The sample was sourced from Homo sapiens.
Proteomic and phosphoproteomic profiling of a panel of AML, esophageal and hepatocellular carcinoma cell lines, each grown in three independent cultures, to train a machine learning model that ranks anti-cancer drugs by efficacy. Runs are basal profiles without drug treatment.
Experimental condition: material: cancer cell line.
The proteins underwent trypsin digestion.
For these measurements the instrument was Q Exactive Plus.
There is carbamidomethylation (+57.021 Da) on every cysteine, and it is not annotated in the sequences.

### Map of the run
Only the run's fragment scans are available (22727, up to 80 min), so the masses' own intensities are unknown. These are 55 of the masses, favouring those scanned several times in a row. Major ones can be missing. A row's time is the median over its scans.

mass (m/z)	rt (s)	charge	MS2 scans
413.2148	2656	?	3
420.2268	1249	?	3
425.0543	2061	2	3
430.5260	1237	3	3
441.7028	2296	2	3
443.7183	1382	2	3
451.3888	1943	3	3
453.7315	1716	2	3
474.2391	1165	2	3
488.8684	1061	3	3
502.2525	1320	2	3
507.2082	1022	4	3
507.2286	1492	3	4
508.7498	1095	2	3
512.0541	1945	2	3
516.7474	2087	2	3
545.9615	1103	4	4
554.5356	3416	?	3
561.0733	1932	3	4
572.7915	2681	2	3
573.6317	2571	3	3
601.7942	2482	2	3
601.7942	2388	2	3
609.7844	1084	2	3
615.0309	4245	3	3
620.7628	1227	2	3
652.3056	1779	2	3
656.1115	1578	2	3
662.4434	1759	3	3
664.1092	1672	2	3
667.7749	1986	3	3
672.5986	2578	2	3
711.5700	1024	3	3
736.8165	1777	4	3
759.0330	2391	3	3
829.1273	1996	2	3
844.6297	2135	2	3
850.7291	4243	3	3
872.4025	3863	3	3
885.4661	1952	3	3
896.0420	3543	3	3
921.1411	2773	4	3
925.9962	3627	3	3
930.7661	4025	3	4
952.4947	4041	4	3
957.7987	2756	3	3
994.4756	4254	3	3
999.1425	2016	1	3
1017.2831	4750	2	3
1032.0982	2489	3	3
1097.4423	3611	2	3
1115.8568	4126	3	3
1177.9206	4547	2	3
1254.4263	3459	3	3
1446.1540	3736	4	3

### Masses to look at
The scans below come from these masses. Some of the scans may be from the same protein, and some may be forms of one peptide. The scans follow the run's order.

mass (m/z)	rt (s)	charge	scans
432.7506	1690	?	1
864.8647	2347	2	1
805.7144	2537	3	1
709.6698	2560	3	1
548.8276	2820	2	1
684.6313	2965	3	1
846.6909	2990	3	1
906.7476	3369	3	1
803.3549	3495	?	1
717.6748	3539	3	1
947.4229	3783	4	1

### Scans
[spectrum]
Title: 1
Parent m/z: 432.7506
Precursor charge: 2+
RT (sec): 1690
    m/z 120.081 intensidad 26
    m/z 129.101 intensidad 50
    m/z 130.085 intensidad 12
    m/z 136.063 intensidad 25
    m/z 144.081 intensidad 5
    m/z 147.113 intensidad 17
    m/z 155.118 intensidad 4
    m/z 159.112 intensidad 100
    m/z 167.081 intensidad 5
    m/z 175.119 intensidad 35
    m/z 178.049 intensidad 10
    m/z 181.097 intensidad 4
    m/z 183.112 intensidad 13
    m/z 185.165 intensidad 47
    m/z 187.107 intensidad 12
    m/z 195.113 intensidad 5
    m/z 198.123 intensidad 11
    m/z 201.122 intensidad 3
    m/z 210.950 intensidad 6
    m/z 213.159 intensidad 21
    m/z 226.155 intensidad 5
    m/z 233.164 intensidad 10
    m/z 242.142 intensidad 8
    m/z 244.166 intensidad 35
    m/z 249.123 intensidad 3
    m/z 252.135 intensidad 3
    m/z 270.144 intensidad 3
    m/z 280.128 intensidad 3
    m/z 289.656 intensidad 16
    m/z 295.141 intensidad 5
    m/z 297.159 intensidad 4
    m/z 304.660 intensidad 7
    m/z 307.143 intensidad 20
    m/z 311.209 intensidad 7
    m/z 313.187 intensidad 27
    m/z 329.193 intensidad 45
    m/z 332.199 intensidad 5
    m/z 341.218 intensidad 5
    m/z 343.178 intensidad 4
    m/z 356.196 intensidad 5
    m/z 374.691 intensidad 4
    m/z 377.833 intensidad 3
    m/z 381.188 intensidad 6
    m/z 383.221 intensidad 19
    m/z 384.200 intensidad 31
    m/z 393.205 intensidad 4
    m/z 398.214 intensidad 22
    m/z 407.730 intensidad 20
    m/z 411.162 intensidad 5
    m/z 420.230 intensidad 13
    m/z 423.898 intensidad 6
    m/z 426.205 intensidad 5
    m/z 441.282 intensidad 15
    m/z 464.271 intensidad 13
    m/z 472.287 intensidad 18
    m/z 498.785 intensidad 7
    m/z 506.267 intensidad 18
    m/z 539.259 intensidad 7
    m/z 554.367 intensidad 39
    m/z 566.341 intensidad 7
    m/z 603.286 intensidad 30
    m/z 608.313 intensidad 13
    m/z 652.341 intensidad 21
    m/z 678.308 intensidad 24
Leading candidate: VLIKS[Phospho]PK (confidence 0.99)
From: Cullin-4A (CUL4A, Q13619)
Explained peaks:
129.101: y1-H2O
130.085: y1-NH3
147.113: y1
185.165: a2
213.159: b2
226.155: y2-H2O
244.166: y2
313.187: y3-H3PO4
383.221: y6++
411.162: y3
441.282: y4-H3PO4
539.259: y4
554.367: y5-H3PO4
652.341: y5

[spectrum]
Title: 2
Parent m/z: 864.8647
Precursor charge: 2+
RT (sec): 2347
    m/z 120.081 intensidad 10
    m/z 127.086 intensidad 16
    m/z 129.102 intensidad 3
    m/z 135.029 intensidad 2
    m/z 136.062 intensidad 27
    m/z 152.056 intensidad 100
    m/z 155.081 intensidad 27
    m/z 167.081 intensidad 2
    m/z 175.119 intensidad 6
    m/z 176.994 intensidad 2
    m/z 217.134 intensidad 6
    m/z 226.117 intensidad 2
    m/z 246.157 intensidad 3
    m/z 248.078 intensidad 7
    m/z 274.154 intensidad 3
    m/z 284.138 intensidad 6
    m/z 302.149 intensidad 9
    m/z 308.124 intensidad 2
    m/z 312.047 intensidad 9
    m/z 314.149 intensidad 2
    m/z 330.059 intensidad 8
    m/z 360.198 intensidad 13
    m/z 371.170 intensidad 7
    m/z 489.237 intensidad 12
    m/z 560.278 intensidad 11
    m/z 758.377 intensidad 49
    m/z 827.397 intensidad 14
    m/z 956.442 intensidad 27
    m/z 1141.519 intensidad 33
Leading candidate: GPFSTGQES[Phospho]PTAENAR (confidence 0.99)
From: Ribosomal biogenesis protein LAS1L (LAS1L, Q9Y4W2)
Explained peaks:
120.081: Imm-F
127.086: a2
155.081: b2
175.119: y1
246.157: y2
274.154: a3
284.138: b3-H2O
302.149: b3
360.198: y3
371.170: b4-H2O
489.237: y4
560.278: y5
758.377: y7
827.397: y8-H3PO4
956.442: y9-H3PO4
1141.519: y11-H3PO4

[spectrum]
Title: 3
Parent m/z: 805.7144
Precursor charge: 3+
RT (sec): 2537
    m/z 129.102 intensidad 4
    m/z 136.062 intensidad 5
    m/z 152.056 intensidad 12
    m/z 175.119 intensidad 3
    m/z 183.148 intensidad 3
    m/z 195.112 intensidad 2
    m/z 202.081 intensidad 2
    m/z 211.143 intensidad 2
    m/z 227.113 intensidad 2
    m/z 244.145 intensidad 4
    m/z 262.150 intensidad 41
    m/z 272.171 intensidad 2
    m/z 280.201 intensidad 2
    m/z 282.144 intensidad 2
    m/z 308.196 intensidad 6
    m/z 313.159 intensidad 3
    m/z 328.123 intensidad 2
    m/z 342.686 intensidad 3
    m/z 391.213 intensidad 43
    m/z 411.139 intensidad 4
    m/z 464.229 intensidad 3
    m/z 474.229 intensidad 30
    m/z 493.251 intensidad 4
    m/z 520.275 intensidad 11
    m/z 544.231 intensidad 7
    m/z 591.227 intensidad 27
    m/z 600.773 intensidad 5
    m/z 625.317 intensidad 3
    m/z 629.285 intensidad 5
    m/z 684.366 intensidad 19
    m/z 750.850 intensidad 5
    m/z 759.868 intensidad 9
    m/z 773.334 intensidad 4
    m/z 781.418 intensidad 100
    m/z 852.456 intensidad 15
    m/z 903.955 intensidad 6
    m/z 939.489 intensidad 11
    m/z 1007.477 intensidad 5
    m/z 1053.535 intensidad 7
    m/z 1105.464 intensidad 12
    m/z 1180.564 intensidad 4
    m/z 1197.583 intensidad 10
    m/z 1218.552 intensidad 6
Leading candidate: SRS[Phospho]PTPPSSAGLGSNSAPPIPDSR (confidence 0.95)
From: Calcium homeostasis endoplasmic reticulum protein (CHERP, Q8IWX8)
Explained peaks:
175.119: y1
183.148: int. PI-CO
195.112: int. PP
202.081: int. SN
211.143: int. PI
227.113: b2-NH3
262.150: y2
282.144: int. PPS
308.196: int. PPI
313.159: b3-H3PO4
342.686: y6++
391.213: y7++
411.139: b3
474.229: y4
520.275: int. PPIPD
544.231: b11-H2O++
591.227: b5-H2O
600.773: b12-H2O++
629.285: b13-H2O++
684.366: y6
773.334: b16-H2O++
781.418: y7
852.456: y8
903.955: y19++
939.489: y9
1053.535: y10
1105.464: b11
1180.564: y12-NH3
1197.583: y12
1218.552: b12

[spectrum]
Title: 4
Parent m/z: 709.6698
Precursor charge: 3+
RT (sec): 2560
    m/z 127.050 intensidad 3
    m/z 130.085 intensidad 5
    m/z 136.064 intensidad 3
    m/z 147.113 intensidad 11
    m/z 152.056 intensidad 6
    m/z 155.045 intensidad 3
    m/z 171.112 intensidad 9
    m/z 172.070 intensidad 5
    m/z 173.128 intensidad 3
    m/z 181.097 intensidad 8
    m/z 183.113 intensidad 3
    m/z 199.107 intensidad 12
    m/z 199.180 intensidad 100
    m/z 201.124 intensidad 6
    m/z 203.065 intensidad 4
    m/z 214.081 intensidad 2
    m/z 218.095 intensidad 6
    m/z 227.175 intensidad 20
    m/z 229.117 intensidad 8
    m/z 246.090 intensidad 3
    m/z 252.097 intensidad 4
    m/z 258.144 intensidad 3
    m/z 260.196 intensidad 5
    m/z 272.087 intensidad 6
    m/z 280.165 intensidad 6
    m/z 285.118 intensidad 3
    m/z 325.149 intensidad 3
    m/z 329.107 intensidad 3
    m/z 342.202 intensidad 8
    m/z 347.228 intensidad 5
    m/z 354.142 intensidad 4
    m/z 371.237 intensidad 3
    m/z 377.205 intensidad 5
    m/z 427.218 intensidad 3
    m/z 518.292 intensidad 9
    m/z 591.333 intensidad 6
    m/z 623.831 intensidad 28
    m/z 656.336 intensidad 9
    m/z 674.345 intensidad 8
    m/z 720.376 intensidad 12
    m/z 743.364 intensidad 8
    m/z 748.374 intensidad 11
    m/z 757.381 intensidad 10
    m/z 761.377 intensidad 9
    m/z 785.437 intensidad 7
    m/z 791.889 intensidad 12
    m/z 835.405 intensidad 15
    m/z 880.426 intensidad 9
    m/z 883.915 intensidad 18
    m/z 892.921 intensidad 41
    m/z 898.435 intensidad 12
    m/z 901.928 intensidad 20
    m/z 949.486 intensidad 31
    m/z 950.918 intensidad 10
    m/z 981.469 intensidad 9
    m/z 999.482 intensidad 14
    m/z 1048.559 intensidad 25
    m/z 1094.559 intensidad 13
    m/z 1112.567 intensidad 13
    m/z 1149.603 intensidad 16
Leading candidate: LIDSSGSASVLTHSS[Phospho]SGNSLK (confidence 0.50); LIDSSGSASVLTHSSS[Phospho]GNSLK (confidence 0.35); LIDSSGSASVLTHS[Phospho]SSGNSLK (confidence 0.10)
From: Oxysterol-binding protein-related protein 9 (OSBPL9, Q96SU4)
Explained peaks, taking the likeliest candidate:
130.085: y1-NH3
147.113: y1
199.180: a2
227.175: b2
258.144: int. ASV
260.196: y2
342.202: b3
347.228: y3
518.292: y5
674.345: y7-H3PO4
757.381: y16-H3PO4++
761.377: y8-H3PO4
898.435: y9-H3PO4
901.928: y19-H3PO4++
950.918: y19++
999.482: y10-H3PO4
1112.567: y11-H3PO4

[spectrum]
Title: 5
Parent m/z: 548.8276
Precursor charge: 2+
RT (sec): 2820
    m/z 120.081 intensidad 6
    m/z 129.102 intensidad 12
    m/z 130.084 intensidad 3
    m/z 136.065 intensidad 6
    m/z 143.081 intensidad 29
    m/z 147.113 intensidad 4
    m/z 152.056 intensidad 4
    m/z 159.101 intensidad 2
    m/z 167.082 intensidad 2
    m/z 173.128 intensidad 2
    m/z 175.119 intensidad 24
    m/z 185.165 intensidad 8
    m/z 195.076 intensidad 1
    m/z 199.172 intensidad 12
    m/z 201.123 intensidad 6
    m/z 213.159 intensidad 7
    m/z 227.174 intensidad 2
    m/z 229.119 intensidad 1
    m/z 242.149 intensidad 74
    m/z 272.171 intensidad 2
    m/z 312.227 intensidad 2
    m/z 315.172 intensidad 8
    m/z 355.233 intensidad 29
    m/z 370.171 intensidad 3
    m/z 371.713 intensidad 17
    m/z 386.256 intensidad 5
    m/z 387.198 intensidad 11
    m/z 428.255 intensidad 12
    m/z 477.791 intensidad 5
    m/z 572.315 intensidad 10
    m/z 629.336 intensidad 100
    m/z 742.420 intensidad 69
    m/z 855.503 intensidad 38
Leading candidate: QLLHKDKSK (confidence 0.40)
From: Histone deacetylase 7 (HDAC7, Q8WUI4), if the peptide is right
Explained peaks:
129.102: y1-H2O
130.084: y1-NH3
147.113: y1
227.174: int. LL
242.149: b2
355.233: b3
371.713: y6++
428.255: y7++
742.420: y6
855.503: y7

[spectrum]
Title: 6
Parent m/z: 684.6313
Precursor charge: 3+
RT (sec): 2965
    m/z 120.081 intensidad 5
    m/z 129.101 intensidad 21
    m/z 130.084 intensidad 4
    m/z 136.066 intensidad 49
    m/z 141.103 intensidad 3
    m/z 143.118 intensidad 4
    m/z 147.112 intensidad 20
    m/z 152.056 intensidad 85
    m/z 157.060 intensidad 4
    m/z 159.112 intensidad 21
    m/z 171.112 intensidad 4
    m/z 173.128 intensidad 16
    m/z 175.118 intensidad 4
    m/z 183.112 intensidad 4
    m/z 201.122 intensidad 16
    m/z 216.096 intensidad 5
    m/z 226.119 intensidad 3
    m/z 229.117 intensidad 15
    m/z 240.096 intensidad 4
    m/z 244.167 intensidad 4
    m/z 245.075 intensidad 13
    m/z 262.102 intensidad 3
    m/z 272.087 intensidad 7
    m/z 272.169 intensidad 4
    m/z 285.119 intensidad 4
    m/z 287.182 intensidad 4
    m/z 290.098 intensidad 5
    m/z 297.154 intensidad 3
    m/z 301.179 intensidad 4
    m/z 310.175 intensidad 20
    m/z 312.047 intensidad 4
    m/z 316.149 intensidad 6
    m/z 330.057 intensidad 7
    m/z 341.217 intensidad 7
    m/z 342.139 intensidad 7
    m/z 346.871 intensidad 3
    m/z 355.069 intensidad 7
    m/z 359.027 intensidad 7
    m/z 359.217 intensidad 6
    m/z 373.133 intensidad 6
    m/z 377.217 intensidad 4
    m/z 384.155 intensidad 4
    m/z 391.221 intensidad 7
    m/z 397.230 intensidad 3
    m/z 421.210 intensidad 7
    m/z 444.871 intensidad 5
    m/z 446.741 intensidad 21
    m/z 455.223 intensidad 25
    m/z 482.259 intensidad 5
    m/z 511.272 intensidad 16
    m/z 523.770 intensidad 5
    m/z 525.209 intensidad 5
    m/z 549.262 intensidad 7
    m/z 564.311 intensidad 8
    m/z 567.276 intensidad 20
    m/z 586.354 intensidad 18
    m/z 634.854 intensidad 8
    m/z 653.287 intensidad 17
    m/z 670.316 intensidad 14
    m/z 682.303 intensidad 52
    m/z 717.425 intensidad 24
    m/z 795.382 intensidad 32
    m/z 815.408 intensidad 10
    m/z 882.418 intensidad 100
Leading candidate: TGS[Phospho]NISGASSDISLDEQYK (confidence 0.45); T[Phospho]GSNISGASSDISLDEQYK (confidence 0.30); TGSNISGASS[Phospho]DISLDEQYK (confidence 0.10); TGSNISGAS[Phospho]SDISLDEQYK (confidence 0.05)
From: Oxysterol-binding protein 1 (OSBP, P22059)
Explained peaks, taking the likeliest candidate:
129.101: y1-H2O
130.084: y1-NH3
147.112: y1
216.096: int. SGA
272.087: int. SSD-H2O
290.098: int. SSD
310.175: y2
316.149: int. SDI
342.139: b4-H3PO4
373.133: int. DEQ
421.210: y3-NH3
455.223: b5-H3PO4
549.262: y4-H2O
567.276: y4
670.316: b8-H3PO4
682.303: y5
795.382: y6
882.418: y7

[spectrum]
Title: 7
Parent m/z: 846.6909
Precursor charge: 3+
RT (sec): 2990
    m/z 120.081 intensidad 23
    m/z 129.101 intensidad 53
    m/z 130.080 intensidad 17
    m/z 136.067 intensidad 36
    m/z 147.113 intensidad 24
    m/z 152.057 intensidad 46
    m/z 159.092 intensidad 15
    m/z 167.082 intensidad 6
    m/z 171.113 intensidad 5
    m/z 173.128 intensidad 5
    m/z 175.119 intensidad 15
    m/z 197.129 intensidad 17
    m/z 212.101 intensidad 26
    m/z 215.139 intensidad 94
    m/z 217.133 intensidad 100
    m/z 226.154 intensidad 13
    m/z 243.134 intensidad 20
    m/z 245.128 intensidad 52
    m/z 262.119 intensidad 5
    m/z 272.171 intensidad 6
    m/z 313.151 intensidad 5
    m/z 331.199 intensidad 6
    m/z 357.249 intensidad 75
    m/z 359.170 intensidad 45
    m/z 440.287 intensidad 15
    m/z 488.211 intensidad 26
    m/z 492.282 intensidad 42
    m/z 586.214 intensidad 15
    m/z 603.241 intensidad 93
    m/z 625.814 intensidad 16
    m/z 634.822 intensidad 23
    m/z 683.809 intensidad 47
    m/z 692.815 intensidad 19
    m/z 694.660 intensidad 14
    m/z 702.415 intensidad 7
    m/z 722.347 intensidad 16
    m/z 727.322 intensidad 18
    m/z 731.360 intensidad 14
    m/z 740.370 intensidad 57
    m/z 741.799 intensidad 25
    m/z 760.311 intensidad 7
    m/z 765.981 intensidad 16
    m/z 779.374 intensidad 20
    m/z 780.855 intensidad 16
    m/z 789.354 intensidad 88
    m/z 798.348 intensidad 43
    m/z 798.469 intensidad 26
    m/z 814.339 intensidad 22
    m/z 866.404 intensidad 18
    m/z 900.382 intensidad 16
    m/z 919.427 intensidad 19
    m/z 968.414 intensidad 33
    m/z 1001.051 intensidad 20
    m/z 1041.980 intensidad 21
Leading candidate: EIPFNEDPNPNTHS[Phospho]SGPST[Phospho]PLK (confidence 0.50); EIPFNEDPNPNT[Phospho]HSSGPST[Phospho]PLK (confidence 0.25); EIPFNEDPNPNTHSS[Phospho]GPST[Phospho]PLK (confidence 0.10)
From: C2 domain-containing protein 5 (C2CD5, Q86YS7)
Explained peaks, taking the likeliest candidate:
120.081: Imm-F
129.101: y1-H2O
147.113: y1
215.139: a2
243.134: b2
313.151: y5++
357.249: y3
359.170: int. PFN
440.287: y4-H3PO4
488.211: int. PFNE
603.241: int. PFNED
692.815: y13-H3PO4++
722.347: y6
741.799: y13++
765.981: y20+++
779.374: y7
866.404: y8

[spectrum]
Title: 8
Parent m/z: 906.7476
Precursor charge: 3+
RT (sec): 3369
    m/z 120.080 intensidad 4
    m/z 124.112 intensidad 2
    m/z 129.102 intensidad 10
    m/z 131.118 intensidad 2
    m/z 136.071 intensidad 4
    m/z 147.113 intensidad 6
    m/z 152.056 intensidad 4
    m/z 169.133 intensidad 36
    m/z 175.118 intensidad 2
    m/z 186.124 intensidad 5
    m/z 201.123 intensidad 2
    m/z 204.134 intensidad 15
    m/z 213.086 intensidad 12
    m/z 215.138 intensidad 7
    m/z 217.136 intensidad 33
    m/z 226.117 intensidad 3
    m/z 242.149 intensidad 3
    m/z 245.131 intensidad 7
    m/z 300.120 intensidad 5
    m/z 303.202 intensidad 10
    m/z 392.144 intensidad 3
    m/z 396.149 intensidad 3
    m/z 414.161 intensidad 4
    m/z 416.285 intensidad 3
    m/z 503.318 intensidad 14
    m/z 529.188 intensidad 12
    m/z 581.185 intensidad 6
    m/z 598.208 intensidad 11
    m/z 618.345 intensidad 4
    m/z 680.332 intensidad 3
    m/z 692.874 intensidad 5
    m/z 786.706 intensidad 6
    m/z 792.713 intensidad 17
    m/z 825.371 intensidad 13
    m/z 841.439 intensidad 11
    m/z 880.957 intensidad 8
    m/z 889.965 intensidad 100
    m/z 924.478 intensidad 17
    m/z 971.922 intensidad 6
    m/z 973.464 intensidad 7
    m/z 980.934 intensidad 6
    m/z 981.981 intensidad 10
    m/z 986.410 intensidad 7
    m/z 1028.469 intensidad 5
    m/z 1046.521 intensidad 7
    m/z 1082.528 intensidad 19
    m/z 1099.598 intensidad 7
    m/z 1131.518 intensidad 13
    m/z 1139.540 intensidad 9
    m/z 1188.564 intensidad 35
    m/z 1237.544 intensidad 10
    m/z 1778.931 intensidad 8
Leading candidate: IMPDSNDS[Phospho]PPAEREPGEVVDSLVGK (confidence 0.99)
From: Spindlin-1 (SPIN1, Q9Y657)
Explained peaks:
129.102: y1-H2O
147.113: y1
186.124: y2-H2O
201.123: int. SL
204.134: y2
213.086: int. PD
217.136: a2
245.131: b2
300.120: int. PDS
303.202: y3
414.161: int. PDSN
416.285: y4
503.318: y5
529.188: int. PDSND
618.345: y6
680.332: int. PPAERE
692.874: y13++
825.371: y23+++
841.439: y16++
880.957: y17-H2O++
889.965: y17++
924.478: y18-H3PO4++
973.464: y18++
981.981: y19-H3PO4++
1082.528: y21-H3PO4++
1099.598: y11
1131.518: y21++
1188.564: y23-H3PO4++
1778.931: y17

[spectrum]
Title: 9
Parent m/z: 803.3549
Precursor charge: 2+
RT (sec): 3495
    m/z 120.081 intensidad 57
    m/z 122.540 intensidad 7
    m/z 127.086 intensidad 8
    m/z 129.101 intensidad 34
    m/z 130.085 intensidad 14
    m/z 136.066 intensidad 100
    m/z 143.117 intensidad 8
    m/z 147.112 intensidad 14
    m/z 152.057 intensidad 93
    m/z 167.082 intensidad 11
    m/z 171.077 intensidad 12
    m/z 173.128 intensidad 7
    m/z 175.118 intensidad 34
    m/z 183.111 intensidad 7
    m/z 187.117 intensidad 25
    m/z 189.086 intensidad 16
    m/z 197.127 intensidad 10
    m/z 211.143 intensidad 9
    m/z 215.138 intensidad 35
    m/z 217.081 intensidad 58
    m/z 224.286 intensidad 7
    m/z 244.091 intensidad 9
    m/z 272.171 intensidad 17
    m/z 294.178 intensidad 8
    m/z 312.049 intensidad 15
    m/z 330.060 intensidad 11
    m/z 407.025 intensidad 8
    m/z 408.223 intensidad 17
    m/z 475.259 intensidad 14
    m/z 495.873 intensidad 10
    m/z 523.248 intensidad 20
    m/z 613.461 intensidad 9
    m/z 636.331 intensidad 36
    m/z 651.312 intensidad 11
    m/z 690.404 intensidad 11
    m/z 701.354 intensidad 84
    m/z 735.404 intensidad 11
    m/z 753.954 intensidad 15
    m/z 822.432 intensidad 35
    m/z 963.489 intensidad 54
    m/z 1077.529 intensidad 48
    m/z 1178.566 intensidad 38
Leading candidate: SELTDS[Phospho]ASVLDNFK (confidence 0.85); SELT[Phospho]DSASVLDNFK (confidence 0.15)
From: Striatin (STRN, O43815)
Explained peaks, taking the likeliest candidate:
120.081: Imm-F
129.101: y1-H2O
130.085: y1-NH3
147.112: y1
189.086: a2
217.081: b2
294.178: y2
408.223: y3
523.248: y4
636.331: y5
735.404: y6
822.432: y7
1077.529: y10-H3PO4
1178.566: y11-H3PO4

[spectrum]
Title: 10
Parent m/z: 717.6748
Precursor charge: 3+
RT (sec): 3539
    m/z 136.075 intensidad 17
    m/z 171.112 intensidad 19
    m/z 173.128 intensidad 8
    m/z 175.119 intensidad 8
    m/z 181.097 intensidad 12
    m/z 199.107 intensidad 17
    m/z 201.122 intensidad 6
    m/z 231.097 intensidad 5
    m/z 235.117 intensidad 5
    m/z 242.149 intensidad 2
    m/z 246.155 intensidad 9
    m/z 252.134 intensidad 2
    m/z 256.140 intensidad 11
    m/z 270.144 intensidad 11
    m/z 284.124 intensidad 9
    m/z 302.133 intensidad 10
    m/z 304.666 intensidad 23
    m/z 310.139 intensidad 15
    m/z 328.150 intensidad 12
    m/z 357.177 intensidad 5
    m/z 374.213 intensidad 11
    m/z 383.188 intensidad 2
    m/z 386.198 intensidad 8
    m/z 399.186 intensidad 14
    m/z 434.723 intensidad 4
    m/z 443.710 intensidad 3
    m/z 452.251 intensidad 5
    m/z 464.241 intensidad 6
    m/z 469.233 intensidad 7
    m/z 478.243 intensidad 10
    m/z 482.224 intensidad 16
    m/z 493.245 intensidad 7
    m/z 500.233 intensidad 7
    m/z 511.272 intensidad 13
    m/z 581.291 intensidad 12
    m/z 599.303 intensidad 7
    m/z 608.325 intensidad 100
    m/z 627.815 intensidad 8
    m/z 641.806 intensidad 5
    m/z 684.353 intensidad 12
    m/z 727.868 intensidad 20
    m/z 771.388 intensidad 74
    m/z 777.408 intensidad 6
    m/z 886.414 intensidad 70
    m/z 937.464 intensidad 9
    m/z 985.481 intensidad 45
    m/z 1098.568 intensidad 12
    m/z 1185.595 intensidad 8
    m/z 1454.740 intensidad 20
Leading candidate: unknown

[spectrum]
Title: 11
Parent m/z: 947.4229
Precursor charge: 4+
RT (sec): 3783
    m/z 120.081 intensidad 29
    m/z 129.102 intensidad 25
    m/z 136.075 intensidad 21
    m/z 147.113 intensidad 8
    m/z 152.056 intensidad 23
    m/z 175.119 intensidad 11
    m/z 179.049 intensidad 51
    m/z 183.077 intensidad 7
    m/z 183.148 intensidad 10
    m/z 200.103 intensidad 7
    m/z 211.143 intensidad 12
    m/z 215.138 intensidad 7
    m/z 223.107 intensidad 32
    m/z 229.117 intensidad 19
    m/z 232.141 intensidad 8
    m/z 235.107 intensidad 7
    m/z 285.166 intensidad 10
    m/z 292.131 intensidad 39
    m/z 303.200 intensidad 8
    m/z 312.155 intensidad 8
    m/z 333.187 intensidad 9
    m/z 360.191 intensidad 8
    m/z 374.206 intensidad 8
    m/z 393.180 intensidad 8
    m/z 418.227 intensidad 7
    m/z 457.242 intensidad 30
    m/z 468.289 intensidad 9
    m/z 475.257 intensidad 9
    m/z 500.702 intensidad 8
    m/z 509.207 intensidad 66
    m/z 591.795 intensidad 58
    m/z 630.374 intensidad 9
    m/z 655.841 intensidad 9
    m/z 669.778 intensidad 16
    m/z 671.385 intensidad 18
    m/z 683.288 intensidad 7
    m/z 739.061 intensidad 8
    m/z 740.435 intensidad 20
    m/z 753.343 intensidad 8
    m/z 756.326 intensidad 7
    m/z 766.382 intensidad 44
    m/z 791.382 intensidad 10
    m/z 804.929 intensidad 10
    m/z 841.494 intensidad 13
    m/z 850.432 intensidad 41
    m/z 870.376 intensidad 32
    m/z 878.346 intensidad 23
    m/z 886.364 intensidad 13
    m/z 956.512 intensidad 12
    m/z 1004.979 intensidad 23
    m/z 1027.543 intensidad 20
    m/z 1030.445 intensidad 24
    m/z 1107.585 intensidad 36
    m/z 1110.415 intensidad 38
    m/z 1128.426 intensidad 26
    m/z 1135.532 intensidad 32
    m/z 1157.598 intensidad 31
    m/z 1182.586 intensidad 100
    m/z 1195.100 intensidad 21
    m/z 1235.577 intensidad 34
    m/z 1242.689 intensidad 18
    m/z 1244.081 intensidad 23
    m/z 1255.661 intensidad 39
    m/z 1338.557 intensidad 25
Leading candidate: SYNDSPDVIVEAQFDGS[Phospho]DSEDGHGITQNVLVDGVK (confidence 0.10); HNLFEDNM[Oxidation]ALPS[Phospho]ES[Phospho]VSSLTDLKPPTGSNQASPAR (confidence 0.10); HNLFEDNM[Oxidation]ALPS[Phospho]ESVS[Phospho]SLTDLKPPTGSNQASPAR (confidence 0.10); HNLFEDNM[Oxidation]ALPS[Phospho]ESVSS[Phospho]LTDLKPPTGSNQASPAR (confidence 0.10)
From: DIS3-like exonuclease 2 (DIS3L2, Q8IYB7), if the peptide is right
Explained peaks, taking the likeliest candidate:
120.081: Imm-F
129.102: y1-H2O
136.075: Imm-Y
147.113: y1
223.107: a2
303.200: y3
418.227: y4
630.374: y6
878.346: b8
1004.979: y20-H3PO4++
1235.577: y24-H3PO4++
1242.689: y12

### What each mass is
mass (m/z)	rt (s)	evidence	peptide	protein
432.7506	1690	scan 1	VLIKS[Phospho]PK	CUL4A
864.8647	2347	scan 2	GPFSTGQES[Phospho]PTAENAR	LAS1L
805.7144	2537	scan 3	SRS[Phospho]PTPPSSAGLGSNSAPPIPDSR	CHERP
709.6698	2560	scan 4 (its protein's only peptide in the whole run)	LIDSSGSASVLTHSS[Phospho]SGNSLK (site uncertain)	OSBPL9 (rests on one peptide)
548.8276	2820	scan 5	QLLHKDKSK (only a guess)	HDAC7, if the peptide is right
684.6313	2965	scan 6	TGS[Phospho]NISGASSDISLDEQYK (site uncertain)	OSBP
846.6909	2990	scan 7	EIPFNEDPNPNTHS[Phospho]SGPST[Phospho]PLK (site uncertain)	C2CD5
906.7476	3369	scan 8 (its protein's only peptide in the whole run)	IMPDSNDS[Phospho]PPAEREPGEVVDSLVGK	SPIN1 (rests on one peptide)
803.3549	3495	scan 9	SELTDS[Phospho]ASVLDNFK (site uncertain)	STRN
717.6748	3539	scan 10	unknown	-
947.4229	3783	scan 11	SYNDSPDVIVEAQFDGS[Phospho]DSEDGHGITQNVLVDGVK (only a guess)	DIS3L2, if the peptide is right